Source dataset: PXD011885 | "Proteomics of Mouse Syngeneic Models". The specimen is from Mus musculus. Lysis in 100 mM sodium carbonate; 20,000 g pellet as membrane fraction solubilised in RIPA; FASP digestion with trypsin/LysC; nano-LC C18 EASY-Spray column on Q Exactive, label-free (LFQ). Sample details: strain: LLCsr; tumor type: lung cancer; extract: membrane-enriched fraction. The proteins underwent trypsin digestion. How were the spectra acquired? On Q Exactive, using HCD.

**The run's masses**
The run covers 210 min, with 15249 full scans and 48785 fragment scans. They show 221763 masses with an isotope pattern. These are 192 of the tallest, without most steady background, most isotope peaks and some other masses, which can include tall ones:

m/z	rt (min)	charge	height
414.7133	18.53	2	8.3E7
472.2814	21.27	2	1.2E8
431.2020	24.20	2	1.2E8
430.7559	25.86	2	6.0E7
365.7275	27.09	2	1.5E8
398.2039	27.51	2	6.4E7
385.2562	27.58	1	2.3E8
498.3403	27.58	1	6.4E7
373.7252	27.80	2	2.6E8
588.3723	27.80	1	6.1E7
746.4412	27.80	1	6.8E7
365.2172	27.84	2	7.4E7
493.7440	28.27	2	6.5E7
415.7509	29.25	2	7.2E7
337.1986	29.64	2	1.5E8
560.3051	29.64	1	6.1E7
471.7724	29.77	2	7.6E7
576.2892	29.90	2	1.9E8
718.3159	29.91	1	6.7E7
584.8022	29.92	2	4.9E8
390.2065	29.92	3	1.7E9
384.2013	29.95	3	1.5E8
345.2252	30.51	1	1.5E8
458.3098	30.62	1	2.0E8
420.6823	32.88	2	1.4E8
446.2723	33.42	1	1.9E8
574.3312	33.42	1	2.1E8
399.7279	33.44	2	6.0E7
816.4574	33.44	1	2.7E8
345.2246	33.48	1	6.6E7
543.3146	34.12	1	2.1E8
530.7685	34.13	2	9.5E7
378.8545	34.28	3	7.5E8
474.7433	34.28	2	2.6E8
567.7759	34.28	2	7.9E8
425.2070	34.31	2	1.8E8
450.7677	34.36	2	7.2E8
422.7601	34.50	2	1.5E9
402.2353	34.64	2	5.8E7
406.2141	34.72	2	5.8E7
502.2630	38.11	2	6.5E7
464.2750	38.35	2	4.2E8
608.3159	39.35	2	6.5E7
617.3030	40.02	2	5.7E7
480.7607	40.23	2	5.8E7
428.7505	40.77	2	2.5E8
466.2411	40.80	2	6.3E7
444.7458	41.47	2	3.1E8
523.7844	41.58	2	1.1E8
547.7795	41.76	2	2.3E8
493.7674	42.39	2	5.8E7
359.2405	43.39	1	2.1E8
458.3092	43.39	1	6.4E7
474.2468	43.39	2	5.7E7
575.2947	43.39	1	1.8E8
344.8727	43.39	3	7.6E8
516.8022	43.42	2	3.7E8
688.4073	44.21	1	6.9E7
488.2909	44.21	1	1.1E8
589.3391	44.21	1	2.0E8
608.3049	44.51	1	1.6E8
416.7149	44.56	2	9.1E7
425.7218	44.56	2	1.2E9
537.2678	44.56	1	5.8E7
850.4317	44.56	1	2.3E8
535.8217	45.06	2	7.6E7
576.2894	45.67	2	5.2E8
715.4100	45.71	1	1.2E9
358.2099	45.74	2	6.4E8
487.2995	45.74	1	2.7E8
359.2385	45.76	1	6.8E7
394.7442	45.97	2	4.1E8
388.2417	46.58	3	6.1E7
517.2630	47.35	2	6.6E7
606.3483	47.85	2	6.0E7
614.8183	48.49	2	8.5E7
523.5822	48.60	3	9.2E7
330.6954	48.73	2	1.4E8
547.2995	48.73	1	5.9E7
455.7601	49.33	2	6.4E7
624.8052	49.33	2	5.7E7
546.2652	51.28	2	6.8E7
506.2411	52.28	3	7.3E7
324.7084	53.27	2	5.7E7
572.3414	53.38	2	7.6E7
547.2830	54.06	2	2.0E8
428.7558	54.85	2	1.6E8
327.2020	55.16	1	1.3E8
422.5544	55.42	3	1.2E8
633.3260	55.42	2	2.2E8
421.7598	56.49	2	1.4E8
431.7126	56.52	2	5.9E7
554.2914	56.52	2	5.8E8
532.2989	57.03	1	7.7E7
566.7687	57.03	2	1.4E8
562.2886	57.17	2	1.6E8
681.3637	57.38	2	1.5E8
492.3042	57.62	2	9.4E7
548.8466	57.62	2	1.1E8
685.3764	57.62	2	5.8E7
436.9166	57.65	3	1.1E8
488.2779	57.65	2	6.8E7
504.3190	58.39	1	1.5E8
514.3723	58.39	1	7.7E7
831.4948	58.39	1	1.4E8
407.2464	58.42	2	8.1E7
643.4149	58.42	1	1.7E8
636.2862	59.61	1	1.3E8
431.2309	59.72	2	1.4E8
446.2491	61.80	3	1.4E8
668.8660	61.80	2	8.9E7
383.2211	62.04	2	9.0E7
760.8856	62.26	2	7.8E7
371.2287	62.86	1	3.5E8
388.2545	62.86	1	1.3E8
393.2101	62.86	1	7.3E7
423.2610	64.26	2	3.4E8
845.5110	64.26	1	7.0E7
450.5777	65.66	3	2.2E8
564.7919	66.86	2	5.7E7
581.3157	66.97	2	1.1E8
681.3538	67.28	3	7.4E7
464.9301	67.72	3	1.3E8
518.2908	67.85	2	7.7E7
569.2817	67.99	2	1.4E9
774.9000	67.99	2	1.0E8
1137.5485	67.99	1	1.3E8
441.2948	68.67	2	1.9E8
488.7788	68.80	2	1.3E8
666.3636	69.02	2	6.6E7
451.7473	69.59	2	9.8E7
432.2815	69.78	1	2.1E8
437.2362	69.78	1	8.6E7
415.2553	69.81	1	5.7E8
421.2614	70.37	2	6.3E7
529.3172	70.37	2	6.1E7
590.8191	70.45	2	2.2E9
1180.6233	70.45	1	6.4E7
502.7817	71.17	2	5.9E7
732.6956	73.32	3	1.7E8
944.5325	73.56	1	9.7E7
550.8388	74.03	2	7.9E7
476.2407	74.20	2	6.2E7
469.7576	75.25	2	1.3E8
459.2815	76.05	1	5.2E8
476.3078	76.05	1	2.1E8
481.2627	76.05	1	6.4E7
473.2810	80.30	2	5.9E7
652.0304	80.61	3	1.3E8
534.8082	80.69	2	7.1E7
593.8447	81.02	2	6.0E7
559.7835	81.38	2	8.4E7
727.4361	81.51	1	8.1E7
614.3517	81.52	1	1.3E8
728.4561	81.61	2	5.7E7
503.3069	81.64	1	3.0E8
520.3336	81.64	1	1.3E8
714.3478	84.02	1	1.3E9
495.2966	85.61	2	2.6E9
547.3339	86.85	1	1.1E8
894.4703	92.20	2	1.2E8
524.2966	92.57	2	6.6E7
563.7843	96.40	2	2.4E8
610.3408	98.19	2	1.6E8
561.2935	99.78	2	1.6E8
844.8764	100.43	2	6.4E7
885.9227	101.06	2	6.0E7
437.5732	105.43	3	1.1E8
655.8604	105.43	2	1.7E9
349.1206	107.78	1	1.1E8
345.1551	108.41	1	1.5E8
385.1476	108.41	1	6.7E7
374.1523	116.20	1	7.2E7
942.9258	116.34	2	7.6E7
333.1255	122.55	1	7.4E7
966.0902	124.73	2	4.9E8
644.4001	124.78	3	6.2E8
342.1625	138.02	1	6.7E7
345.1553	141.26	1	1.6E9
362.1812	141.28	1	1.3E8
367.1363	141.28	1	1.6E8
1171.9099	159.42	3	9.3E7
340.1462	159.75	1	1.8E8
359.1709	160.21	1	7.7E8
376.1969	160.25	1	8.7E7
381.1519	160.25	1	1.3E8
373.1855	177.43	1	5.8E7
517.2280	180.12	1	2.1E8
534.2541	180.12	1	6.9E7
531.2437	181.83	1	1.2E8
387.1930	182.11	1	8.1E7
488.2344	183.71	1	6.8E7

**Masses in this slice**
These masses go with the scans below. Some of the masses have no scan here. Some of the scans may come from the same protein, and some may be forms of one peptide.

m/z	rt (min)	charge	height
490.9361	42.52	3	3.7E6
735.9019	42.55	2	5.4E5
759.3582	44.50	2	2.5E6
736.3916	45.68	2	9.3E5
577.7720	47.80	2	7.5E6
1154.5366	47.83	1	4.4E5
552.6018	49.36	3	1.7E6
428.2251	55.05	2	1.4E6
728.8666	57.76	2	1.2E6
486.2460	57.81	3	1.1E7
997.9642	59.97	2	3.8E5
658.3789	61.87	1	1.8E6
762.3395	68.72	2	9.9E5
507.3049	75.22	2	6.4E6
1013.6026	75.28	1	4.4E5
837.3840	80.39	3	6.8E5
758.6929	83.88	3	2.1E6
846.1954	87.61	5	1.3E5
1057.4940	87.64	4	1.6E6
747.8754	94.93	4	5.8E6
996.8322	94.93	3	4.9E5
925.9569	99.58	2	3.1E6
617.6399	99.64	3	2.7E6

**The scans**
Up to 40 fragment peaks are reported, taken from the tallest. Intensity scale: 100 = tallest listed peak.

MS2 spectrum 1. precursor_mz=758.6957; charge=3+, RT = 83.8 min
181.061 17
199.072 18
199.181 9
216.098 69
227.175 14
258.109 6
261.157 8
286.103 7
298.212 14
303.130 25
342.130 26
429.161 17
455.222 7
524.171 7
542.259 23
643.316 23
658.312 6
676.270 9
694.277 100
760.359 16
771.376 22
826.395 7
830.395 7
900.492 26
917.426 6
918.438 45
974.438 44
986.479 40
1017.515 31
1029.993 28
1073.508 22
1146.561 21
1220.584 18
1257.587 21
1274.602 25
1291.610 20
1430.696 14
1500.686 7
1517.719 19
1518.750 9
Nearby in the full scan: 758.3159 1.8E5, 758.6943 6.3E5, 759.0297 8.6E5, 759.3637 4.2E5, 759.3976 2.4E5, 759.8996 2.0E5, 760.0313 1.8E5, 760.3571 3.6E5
Call: SQSPEDLSGVQEVFQTSGHNK - 99%
From: Proliferation marker protein Ki-67 (Mki67, E9PVX6)
Peak identities:
181.061 17 none
199.072 18 b(2)-NH3
199.181 9 none
216.098 69 b(2)
227.175 14 none
258.109 6 QE internal
261.157 8 y(2)
286.103 7 b(3)-NH3
298.212 14 none
303.130 25 b(3)
342.130 26 PED internal
429.161 17 SPED internal
455.222 7 none
524.171 7 none
542.259 23 y(5)
643.316 23 y(6)
658.312 6 none
676.270 9 none
694.277 100 none
760.359 16 none
771.376 22 y(7)
826.395 7 none
830.395 7 none
900.492 26 none
917.426 6 none
918.438 45 y(8)
974.438 44 none
986.479 40 y(18)^2
1017.515 31 y(9)
1029.993 28 y(19)^2
1073.508 22 none
1146.561 21 y(10)
1220.584 18 none
1257.587 21 y(11)-NH3
1274.602 25 y(11)
1291.610 20 none
1430.696 14 y(13)
1500.686 7 y(14)-NH3
1517.719 19 y(14)
1518.750 9 none

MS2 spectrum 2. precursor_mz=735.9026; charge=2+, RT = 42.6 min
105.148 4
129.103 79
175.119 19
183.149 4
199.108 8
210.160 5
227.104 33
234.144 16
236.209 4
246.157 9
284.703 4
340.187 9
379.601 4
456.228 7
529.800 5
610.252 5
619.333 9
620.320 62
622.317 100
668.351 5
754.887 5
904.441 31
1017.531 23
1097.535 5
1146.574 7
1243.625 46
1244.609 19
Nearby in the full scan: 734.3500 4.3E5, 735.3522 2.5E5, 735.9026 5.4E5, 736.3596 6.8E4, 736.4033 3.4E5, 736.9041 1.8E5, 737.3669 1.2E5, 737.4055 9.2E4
Call: KVPEIGNNGTQVSK - 90%
From: Proliferation marker protein Ki-67 (Mki67, E9PVX6)
Peak identities:
105.148 4 none
129.103 79 y(1)-H2O
175.119 19 none
183.149 4 none
199.108 8 PE-CO internal
210.160 5 b(2)-H2O
227.104 33 PE internal
234.144 16 y(2)
236.209 4 none
246.157 9 none
284.703 4 none
340.187 9 PEI internal
379.601 4 none
456.228 7 none
529.800 5 none
610.252 5 none
619.333 9 none
620.320 62 none
622.317 100 y(12)^2
668.351 5 none
754.887 5 none
904.441 31 y(9)
1017.531 23 y(10)
1097.535 5 none
1146.574 7 y(11)
1243.625 46 y(12)
1244.609 19 none

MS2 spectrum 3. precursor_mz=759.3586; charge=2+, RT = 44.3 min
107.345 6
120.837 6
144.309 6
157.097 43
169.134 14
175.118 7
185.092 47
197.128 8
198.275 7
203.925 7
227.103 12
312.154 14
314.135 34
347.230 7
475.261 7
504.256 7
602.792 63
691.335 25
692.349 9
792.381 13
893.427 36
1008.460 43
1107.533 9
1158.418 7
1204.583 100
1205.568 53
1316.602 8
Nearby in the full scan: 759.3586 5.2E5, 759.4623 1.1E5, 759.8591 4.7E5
Call: SPEPVDTTSETQAR - 99%
From: Proliferation marker protein Ki-67 (Mki67, E9PVX6)
Peak identities:
107.345 6 none
120.837 6 none
144.309 6 none
157.097 43 a(2)
169.134 14 PV-CO internal
175.118 7 y(1)
185.092 47 b(2)
197.128 8 PV internal
198.275 7 none
203.925 7 none
227.103 12 PE internal
312.154 14 PVD internal
314.135 34 b(3)
347.230 7 none
475.261 7 y(4)
504.256 7 none
602.792 63 y(11)^2
691.335 25 y(6)
692.349 9 none
792.381 13 y(7)
893.427 36 y(8)
1008.460 43 y(9)
1107.533 9 y(10)
1158.418 7 none
1204.583 100 y(11)
1205.568 53 none
1316.602 8 y(12)-NH3

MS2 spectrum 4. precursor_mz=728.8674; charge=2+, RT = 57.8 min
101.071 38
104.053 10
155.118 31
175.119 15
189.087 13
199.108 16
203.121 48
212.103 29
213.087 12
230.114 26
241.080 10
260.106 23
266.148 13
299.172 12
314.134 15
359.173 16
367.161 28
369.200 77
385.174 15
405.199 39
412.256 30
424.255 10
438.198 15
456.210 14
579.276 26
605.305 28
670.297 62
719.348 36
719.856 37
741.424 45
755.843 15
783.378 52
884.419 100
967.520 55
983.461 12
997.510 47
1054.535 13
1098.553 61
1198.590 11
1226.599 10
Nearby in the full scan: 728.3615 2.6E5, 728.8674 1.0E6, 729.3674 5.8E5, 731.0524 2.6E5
Call: VMQTLTLGEDHGR - 99%
From: Proliferation marker protein Ki-67 (Mki67, E9PVX6)
Peak identities:
101.071 38 immonium Q
104.053 10 immonium M
155.118 31 none
175.119 15 y(1)
189.087 13 none
199.108 16 none
203.121 48 a(2)
212.103 29 QT-H2O internal
213.087 12 none
230.114 26 QT internal
241.080 10 none
260.106 23 MQ internal
266.148 13 none
299.172 12 none
314.134 15 none
359.173 16 b(3)
367.161 28 none
369.200 77 y(3)
385.174 15 none
405.199 39 none
412.256 30 none
424.255 10 none
438.198 15 none
456.210 14 none
579.276 26 none
605.305 28 y(11)-NH3^2
670.297 62 y(6)
719.348 36 none
719.856 37 precursor-H2O^2
741.424 45 none
755.843 15 none
783.378 52 y(7)
884.419 100 y(8)
967.520 55 none
983.461 12 none
997.510 47 y(9)
1054.535 13 none
1098.553 61 y(10)
1198.590 11 none
1226.599 10 y(11)

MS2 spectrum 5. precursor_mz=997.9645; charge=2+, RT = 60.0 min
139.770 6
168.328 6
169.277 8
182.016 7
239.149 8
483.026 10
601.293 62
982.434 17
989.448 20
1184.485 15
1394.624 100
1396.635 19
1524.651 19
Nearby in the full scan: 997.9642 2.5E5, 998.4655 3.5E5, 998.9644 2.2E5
Call: NTQKEPISDNQGMEEFK - 60%
From: Proliferation marker protein Ki-67 (Mki67, E9PVX6), if the peptide is right
Peak identities:
139.770 6 none
168.328 6 none
169.277 8 none
182.016 7 none
239.149 8 none
483.026 10 none
601.293 62 b(5)
982.434 17 y(8)
989.448 20 precursor-NH3^2
1184.485 15 y(10)
1394.624 100 y(12)
1396.635 19 none
1524.651 19 none

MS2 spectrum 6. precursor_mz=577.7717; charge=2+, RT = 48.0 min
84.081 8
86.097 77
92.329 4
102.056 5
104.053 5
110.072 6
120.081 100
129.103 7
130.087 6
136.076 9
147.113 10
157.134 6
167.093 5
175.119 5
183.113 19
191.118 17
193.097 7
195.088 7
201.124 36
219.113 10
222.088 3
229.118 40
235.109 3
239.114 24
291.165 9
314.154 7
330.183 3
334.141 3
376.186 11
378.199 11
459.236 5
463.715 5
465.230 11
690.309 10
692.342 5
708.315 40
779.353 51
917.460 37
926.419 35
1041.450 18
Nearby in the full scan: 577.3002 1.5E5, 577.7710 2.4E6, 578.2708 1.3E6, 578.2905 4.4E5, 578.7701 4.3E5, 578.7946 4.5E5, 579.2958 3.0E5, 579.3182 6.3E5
Call: LDFAENSSGSK - 99%
From: Proliferation marker protein Ki-67 (Mki67, E9PVX6)
Peak identities:
84.081 8 immonium K-NH3
86.097 77 immonium L/I
92.329 4 none
102.056 5 immonium E
104.053 5 none
110.072 6 none
120.081 100 immonium F
129.103 7 y(1)-H2O
130.087 6 y(1)-NH3
136.076 9 none
147.113 10 y(1)
157.134 6 none
167.093 5 none
175.119 5 none
183.113 19 none
191.118 17 FA-CO internal
193.097 7 none
195.088 7 none
201.124 36 a(2)
219.113 10 FA internal
222.088 3 none
229.118 40 b(2)
235.109 3 none
239.114 24 none
291.165 9 y(3)
314.154 7 none
330.183 3 none
334.141 3 DFA internal
376.186 11 b(3)
378.199 11 y(4)
459.236 5 none
463.715 5 y(9)^2
465.230 11 y(5)
690.309 10 b(6)
692.342 5 none
708.315 40 y(7)
779.353 51 y(8)
917.460 37 none
926.419 35 y(9)
1041.450 18 y(10)

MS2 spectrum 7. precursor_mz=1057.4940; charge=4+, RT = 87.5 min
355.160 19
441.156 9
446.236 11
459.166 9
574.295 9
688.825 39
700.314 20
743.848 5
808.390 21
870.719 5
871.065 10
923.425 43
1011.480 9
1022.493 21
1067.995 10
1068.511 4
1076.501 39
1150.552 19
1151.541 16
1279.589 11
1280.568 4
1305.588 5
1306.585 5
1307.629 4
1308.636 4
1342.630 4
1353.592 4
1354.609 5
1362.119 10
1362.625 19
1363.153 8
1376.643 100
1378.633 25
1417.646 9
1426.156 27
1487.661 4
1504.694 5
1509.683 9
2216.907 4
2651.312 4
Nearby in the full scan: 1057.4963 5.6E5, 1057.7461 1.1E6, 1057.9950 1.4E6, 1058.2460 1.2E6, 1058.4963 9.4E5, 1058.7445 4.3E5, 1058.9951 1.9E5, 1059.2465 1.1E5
Call: GPIQTLGHTDESASDKGPTQMPC[Carbamidomethyl]NSLQPEQVDSFQSSPR - 90%
From: Proliferation marker protein Ki-67 (Mki67, E9PVX6)
Peak identities:
355.160 19 QPE internal
441.156 9 none
446.236 11 y(4)
459.166 9 PC[Carbamidomethyl]NS internal
574.295 9 y(5)
688.825 39 y(12)^2
700.314 20 PC[Carbamidomethyl]NSLQ internal
743.848 5 y(13)-H2O^2
808.390 21 y(7)
870.719 5 b(25)^3
871.065 10 none
923.425 43 y(8)
1011.480 9 none
1022.493 21 y(9)
1067.995 10 b(21)-NH3^2
1068.511 4 none
1076.501 39 b(21)^2
1150.552 19 y(10)
1151.541 16 none
1279.589 11 y(11)
1280.568 4 none
1305.588 5 b(25)^2
1306.585 5 none
1307.629 4 b(13)
1308.636 4 b(13) isotope
1342.630 4 none
1353.592 4 b(26)-NH3^2
1354.609 5 none
1362.119 10 b(26)^2
1362.625 19 b(26)^2 isotope
1363.153 8 none
1376.643 100 y(12)
1378.633 25 none
1417.646 9 b(27)-NH3^2
1426.156 27 b(27)^2
1487.661 4 y(13)-NH3
1504.694 5 y(13)
1509.683 9 b(15)
2216.907 4 none
2651.312 4 none

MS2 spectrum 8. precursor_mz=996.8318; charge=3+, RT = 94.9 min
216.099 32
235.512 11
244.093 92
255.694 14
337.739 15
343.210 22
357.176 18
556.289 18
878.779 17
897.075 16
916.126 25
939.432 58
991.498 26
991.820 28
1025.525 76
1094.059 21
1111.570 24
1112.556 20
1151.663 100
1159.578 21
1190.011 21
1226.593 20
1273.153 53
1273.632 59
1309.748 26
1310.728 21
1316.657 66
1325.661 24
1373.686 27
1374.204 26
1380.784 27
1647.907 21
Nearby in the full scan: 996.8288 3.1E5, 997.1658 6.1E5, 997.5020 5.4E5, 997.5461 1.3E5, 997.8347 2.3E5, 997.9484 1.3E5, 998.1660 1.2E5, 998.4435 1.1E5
Call: NELSGGIMHPQISGEIVDLPREPEGEGK - 90%
From: Proliferation marker protein Ki-67 (Mki67, E9PVX6)
Peak identities:
216.099 32 a(2)
235.512 11 none
244.093 92 b(2)
255.694 14 none
337.739 15 none
343.210 22 none
357.176 18 b(3)
556.289 18 y(10)^2
878.779 17 none
897.075 16 none
916.126 25 none
939.432 58 b(9)
991.498 26 none
991.820 28 none
1025.525 76 y(19)^2
1094.059 21 y(20)^2
1111.570 24 y(10)
1112.556 20 none
1151.663 100 none
1159.578 21 y(21)^2
1190.011 21 none
1226.593 20 y(11)
1273.153 53 y(24)^2
1273.632 59 none
1309.748 26 none
1310.728 21 none
1316.657 66 y(25)^2
1325.661 24 y(12)
1373.686 27 none
1374.204 26 none
1380.784 27 none
1647.907 21 none

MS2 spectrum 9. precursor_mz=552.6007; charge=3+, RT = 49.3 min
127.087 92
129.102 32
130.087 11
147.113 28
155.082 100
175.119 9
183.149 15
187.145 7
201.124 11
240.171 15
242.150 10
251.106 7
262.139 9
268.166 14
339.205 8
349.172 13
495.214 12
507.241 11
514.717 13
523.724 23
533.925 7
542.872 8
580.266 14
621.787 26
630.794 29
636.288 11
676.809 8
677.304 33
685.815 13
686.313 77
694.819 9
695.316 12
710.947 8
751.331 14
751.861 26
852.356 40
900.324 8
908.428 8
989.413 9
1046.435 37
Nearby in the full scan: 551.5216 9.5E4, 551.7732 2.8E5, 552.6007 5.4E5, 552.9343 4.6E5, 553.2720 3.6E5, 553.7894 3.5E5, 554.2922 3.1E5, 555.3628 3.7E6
Call: GPIQTLGHTDESASDK - 99%
From: Proliferation marker protein Ki-67 (Mki67, E9PVX6)
Peak identities:
127.087 92 a(2)
129.102 32 y(1)-H2O
130.087 11 y(1)-NH3
147.113 28 y(1)
155.082 100 b(2)
175.119 9 none
183.149 15 none
187.145 7 none
201.124 11 none
240.171 15 a(3)
242.150 10 IQ internal
251.106 7 none
262.139 9 y(2)
268.166 14 b(3)
339.205 8 PIQ internal
349.172 13 y(3)
495.214 12 y(9)^2
507.241 11 y(5)
514.717 13 y(10)-H2O^2
523.724 23 y(10)^2
533.925 7 none
542.872 8 none
580.266 14 y(11)^2
621.787 26 y(12)-H2O^2
630.794 29 y(12)^2
636.288 11 y(6)
676.809 8 none
677.304 33 none
685.815 13 y(13)-H2O^2
686.313 77 y(13)-NH3^2
694.819 9 y(13)^2
695.316 12 y(13)^2 isotope
710.947 8 none
751.331 14 none
751.861 26 none
852.356 40 y(8)
900.324 8 none
908.428 8 none
989.413 9 y(9)
1046.435 37 y(10)

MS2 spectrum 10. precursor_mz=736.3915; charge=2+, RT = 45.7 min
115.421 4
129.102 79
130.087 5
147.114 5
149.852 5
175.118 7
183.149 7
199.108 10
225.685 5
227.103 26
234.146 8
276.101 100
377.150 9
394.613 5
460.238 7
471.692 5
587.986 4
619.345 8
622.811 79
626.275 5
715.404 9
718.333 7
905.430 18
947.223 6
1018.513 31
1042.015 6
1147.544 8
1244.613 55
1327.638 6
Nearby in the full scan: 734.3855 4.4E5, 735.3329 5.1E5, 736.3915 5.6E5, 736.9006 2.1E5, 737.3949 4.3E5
Relative to scan 2, this peptide measures about 0.98 Da heavier. Recurring here: scan 2's y(2). Shifted by that mass, divided by the ion's charge: scan 2's y(9) to 905.430, y(10) to 1018.513, y(11) to 1147.544, y(12) to 1244.613, y(12)^2 to 622.811.
Call: KVPEIGNN[Deamidated]GTQVSK - 85%; else KVPEIGN[Deamidated]NGTQVSK - 10%
These differ only in where the modification sits.
From: Proliferation marker protein Ki-67 (Mki67, E9PVX6)
Peak identities (top candidate):
115.421 4 none
129.102 79 y(1)-H2O
130.087 5 y(1)-NH3
147.114 5 y(1)
149.852 5 none
175.118 7 none
183.149 7 none
199.108 10 PE-CO internal
225.685 5 none
227.103 26 PE internal
234.146 8 y(2)
276.101 100 none
377.150 9 none
394.613 5 none
460.238 7 none
471.692 5 none
587.986 4 none
619.345 8 y(6)
622.811 79 y(12)^2
626.275 5 PEIGNN[Deamidated] internal
715.404 9 none
718.333 7 none
905.430 18 y(9)
947.223 6 none
1018.513 31 y(10)
1042.015 6 none
1147.544 8 y(11)
1244.613 55 y(12)
1327.638 6 none

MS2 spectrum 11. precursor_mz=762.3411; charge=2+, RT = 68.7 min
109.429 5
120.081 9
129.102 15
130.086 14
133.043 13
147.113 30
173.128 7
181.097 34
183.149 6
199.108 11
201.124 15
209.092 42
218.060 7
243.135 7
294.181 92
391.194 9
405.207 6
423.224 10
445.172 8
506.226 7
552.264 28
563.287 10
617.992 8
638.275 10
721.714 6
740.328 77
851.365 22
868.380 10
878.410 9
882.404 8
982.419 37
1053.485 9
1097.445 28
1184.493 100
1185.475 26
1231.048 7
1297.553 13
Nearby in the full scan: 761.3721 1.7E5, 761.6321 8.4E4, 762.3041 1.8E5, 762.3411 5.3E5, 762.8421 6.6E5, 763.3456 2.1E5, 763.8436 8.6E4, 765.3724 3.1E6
Call: EPISDNQGMEEFK - 99%
From: Proliferation marker protein Ki-67 (Mki67, E9PVX6)
Peak identities:
109.429 5 none
120.081 9 immonium F
129.102 15 y(1)-H2O
130.086 14 y(1)-NH3
133.043 13 none
147.113 30 y(1)
173.128 7 IS-CO internal
181.097 34 none
183.149 6 none
199.108 11 a(2)
201.124 15 IS internal
209.092 42 b(2)-H2O
218.060 7 none
243.135 7 none
294.181 92 y(2)
391.194 9 none
405.207 6 y(3)-H2O
423.224 10 y(3)
445.172 8 none
506.226 7 none
552.264 28 y(4)
563.287 10 none
617.992 8 none
638.275 10 b(6)-H2O
721.714 6 none
740.328 77 y(6)
851.365 22 y(7)-NH3
868.380 10 y(7)
878.410 9 none
882.404 8 none
982.419 37 y(8)
1053.485 9 none
1097.445 28 y(9)
1184.493 100 y(10)
1185.475 26 none
1231.048 7 none
1297.553 13 y(11)

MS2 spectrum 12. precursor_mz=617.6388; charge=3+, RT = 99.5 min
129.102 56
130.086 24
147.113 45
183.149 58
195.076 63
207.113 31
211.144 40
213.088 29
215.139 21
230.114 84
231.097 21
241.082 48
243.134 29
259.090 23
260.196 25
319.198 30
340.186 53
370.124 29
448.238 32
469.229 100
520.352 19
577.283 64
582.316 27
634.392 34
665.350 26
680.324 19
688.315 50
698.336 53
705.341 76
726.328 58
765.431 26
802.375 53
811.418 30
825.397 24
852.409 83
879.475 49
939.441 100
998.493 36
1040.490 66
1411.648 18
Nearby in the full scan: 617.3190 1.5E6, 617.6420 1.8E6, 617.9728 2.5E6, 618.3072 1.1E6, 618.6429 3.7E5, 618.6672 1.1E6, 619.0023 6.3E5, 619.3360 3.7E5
Call: TQPLEELTSFQEETAK - 99%
From: Proliferation marker protein Ki-67 (Mki67, E9PVX6)
Peak identities:
129.102 56 y(1)-H2O
130.086 24 y(1)-NH3
147.113 45 y(1)
183.149 58 PL-CO internal
195.076 63 none
207.113 31 none
211.144 40 PL internal
213.088 29 b(2)-NH3
215.139 21 LT internal
230.114 84 b(2)
231.097 21 ET internal
241.082 48 none
243.134 29 LE internal
259.090 23 none
260.196 25 none
319.198 30 y(3)
340.186 53 PLE internal
370.124 29 none
448.238 32 y(4)
469.229 100 PLEE internal
520.352 19 none
577.283 64 y(5)
582.316 27 PLEEL internal
634.392 34 none
665.350 26 none
680.324 19 b(6)-H2O
688.315 50 y(6)-NH3
698.336 53 b(6)
705.341 76 y(6)
726.328 58 none
765.431 26 none
802.375 53 none
811.418 30 b(7)
825.397 24 none
852.409 83 y(7)
879.475 49 none
939.441 100 y(8)
998.493 36 none
1040.490 66 y(9)
1411.648 18 y(12)
Further peaks fit a co-eluting peptide: EEELKDVQNMNFLLK (3+, m/z 617.32): b(2) 259.090, y(2) 260.196, y(4) 520.352, y(5) 634.392, y(6) 765.431, y(7) 879.475

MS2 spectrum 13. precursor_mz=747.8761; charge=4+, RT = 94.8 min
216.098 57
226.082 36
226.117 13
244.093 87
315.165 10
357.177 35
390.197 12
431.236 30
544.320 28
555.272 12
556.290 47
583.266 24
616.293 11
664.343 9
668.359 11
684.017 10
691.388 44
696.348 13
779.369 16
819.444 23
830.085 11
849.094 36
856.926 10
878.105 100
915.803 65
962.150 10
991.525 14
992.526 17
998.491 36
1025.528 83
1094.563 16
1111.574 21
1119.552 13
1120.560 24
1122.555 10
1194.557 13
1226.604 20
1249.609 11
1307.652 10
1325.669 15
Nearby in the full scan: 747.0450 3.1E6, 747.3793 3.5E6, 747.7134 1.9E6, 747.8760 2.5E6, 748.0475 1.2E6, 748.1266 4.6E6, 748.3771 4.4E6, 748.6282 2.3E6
The same neutral mass as scan 8, at another charge and at about the same time. Shared peaks include that scan's b(2), b(3), y(10), y(10)^2, y(11), y(12) and y(19)^2.
Call: NELSGGIMHPQISGEIVDLPREPEGEGK - 90%
From: Proliferation marker protein Ki-67 (Mki67, E9PVX6)
Peak identities:
216.098 57 a(2)
226.082 36 b(2)-H2O
226.117 13 PQ internal
244.093 87 b(2)
315.165 10 y(3)-H2O
357.177 35 b(3)
390.197 12 y(4)
431.236 30 none
544.320 28 none
555.272 12 none
556.290 47 y(10)^2
583.266 24 none
616.293 11 y(6)
664.343 9 none
668.359 11 none
684.017 10 y(19)^3
691.388 44 none
696.348 13 none
779.369 16 none
819.444 23 none
830.085 11 y(23)^3
849.094 36 y(24)^3
856.926 10 none
878.105 100 y(25)^3
915.803 65 y(26)^3
962.150 10 none
991.525 14 none
992.526 17 none
998.491 36 y(9)
1025.528 83 y(19)^2
1094.563 16 none
1111.574 21 y(10)
1119.552 13 none
1120.560 24 none
1122.555 10 none
1194.557 13 none
1226.604 20 y(11)
1249.609 11 none
1307.652 10 y(12)-H2O
1325.669 15 y(12)

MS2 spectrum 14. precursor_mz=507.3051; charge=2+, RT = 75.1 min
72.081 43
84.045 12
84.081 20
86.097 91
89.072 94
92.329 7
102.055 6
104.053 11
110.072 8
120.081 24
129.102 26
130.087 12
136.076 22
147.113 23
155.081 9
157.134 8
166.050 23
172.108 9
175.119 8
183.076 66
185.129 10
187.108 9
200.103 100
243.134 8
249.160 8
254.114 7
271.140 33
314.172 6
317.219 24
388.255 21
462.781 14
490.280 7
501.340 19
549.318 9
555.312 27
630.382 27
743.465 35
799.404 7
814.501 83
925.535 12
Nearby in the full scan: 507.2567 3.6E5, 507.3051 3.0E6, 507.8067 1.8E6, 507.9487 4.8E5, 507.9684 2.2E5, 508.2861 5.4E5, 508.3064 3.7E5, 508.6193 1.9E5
Call: AQALELAGLK - 99%
From: Proliferation marker protein Ki-67 (Mki67, E9PVX6)
Peak identities:
72.081 43 none
84.045 12 immonium E-H2O
84.081 20 immonium K-NH3
86.097 91 immonium L/I
89.072 94 none
92.329 7 none
102.055 6 immonium E
104.053 11 none
110.072 8 none
120.081 24 none
129.102 26 y(1)-H2O
130.087 12 y(1)-NH3
136.076 22 none
147.113 23 y(1)
155.081 9 none
157.134 8 AL-CO internal
166.050 23 none
172.108 9 a(2)
175.119 8 none
183.076 66 b(2)-NH3
185.129 10 AL internal
187.108 9 none
200.103 100 b(2)
243.134 8 LE internal
249.160 8 none
254.114 7 b(3)-NH3
271.140 33 b(3)
314.172 6 ALE internal
317.219 24 y(3)
388.255 21 y(4)
462.781 14 y(9)-H2O^2
490.280 7 none
501.340 19 y(5)
549.318 9 none
555.312 27 none
630.382 27 y(6)
743.465 35 y(7)
799.404 7 none
814.501 83 y(8)
925.535 12 y(9)-NH3

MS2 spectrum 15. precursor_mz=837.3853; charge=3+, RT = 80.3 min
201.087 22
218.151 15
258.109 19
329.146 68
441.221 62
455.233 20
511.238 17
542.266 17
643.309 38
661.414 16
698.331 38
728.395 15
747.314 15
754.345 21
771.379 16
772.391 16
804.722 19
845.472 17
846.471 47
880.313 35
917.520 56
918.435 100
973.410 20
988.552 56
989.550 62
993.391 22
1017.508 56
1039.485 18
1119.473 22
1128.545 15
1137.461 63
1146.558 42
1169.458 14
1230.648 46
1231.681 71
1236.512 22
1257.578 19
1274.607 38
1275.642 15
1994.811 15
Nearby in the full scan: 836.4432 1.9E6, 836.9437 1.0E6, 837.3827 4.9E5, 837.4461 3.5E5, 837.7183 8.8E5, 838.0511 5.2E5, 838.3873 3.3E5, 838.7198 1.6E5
Against scan 1, the neutral mass is about 236.07 Da heavier. Recurring here: scan 1's y(5), y(6), y(7), y(8), y(9), y(10) and y(11).
Call: RSQS[Phospho]PEDLSGVQEVFQTSGHNK - 85%; else RS[Phospho]QSPEDLSGVQEVFQTSGHNK - 10%
These differ only in where the modification sits.
From: Proliferation marker protein Ki-67 (Mki67, E9PVX6)
Peak identities (top candidate):
201.087 22 none
218.151 15 none
258.109 19 QE internal
329.146 68 none
441.221 62 b(4)-H3PO4
455.233 20 y(4)
511.238 17 none
542.266 17 y(5)
643.309 38 y(6)
661.414 16 none
698.331 38 b(13)-H3PO4^2
728.395 15 none
747.314 15 b(13)^2
754.345 21 y(7)-NH3
771.379 16 y(7)
772.391 16 none
804.722 19 precursor-H3PO4^3
845.472 17 none
846.471 47 none
880.313 35 b(7)
917.520 56 none
918.435 100 y(8)
973.410 20 none
988.552 56 none
989.550 62 none
993.391 22 b(8)
1017.508 56 y(9)
1039.485 18 b(10)-H3PO4
1119.473 22 none
1128.545 15 y(10)-H2O
1137.461 63 b(10)
1146.558 42 y(10)
1169.458 14 none
1230.648 46 none
1231.681 71 none
1236.512 22 b(11)
1257.578 19 y(11)-NH3
1274.607 38 y(11)
1275.642 15 none
1994.811 15 none

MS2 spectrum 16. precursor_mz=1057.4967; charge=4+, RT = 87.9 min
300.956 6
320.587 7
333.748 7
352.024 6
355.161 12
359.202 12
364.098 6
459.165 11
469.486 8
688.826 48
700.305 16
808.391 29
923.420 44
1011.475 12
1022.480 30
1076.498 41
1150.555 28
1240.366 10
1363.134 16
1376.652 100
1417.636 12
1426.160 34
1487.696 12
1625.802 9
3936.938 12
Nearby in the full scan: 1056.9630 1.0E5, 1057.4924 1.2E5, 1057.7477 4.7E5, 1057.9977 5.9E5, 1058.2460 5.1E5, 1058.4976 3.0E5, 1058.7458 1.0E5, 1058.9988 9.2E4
The same precursor as scan 7 and at about the same time. Shared peaks include that scan's b(21)^2, b(27)^2, y(7), y(8), y(9), y(10), y(12) and y(12)^2.
Call: GPIQTLGHTDESASDKGPTQMPC[Carbamidomethyl]NSLQPEQVDSFQSSPR - 60%
From: Proliferation marker protein Ki-67 (Mki67, E9PVX6), if the peptide is right
Peak identities:
300.956 6 none
320.587 7 none
333.748 7 none
352.024 6 none
355.161 12 QPE internal
359.202 12 y(3)
364.098 6 none
459.165 11 PC[Carbamidomethyl]NS internal
469.486 8 none
688.826 48 y(12)^2
700.305 16 PC[Carbamidomethyl]NSLQ internal
808.391 29 y(7)
923.420 44 y(8)
1011.475 12 none
1022.480 30 y(9)
1076.498 41 b(21)^2
1150.555 28 y(10)
1240.366 10 none
1363.134 16 none
1376.652 100 y(12)
1417.636 12 b(27)-NH3^2
1426.160 34 b(27)^2
1487.696 12 y(13)-NH3
1625.802 9 none
3936.938 12 none

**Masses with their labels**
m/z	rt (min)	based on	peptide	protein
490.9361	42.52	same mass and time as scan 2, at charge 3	KVPEIGNNGTQVSK	Mki67
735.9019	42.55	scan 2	KVPEIGNNGTQVSK	Mki67
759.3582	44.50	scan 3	SPEPVDTTSETQAR	Mki67
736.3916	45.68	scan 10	KVPEIGNN[Deamidated]GTQVSK (site uncertain)	Mki67
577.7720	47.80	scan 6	LDFAENSSGSK	Mki67
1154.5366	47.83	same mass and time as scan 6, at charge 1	LDFAENSSGSK	Mki67
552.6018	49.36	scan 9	GPIQTLGHTDESASDK	Mki67
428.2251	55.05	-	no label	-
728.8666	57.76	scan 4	VMQTLTLGEDHGR	Mki67
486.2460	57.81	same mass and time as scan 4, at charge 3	VMQTLTLGEDHGR	Mki67
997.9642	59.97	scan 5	NTQKEPISDNQGMEEFK (uncertain)	Mki67, if the peptide is right
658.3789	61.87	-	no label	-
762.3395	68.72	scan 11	EPISDNQGMEEFK	Mki67
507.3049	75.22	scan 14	AQALELAGLK	Mki67
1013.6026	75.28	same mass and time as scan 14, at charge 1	AQALELAGLK	Mki67
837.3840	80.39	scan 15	RSQS[Phospho]PEDLSGVQEVFQTSGHNK (site uncertain)	Mki67
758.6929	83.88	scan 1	SQSPEDLSGVQEVFQTSGHNK	Mki67
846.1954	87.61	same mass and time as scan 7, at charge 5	GPIQTLGHTDESASDKGPTQMPC[Carbamidomethyl]NSLQPEQVDSFQSSPR	Mki67
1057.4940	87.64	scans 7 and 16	GPIQTLGHTDESASDKGPTQMPC[Carbamidomethyl]NSLQPEQVDSFQSSPR	Mki67
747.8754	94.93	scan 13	NELSGGIMHPQISGEIVDLPREPEGEGK	Mki67
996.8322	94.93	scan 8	NELSGGIMHPQISGEIVDLPREPEGEGK	Mki67
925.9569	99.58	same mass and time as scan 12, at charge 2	TQPLEELTSFQEETAK	Mki67
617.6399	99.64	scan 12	TQPLEELTSFQEETAK	Mki67

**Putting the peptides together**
- Scans 1, 2, 3, 4, 6, 7, 8, 9, 10, 11, 12, 13, 14 and 15: 12 peptides of Proliferation marker protein Ki-67 (Mki67, E9PVX6). These scans cover residues 2248-2258, 2345-2357, 2389-2410, 2452-2479, 2545-2558, 2589-2601, 2628-2643, 2734-2782 and 2815-2828 of its 3177 residues. Scans 5 and 16 may belong here too.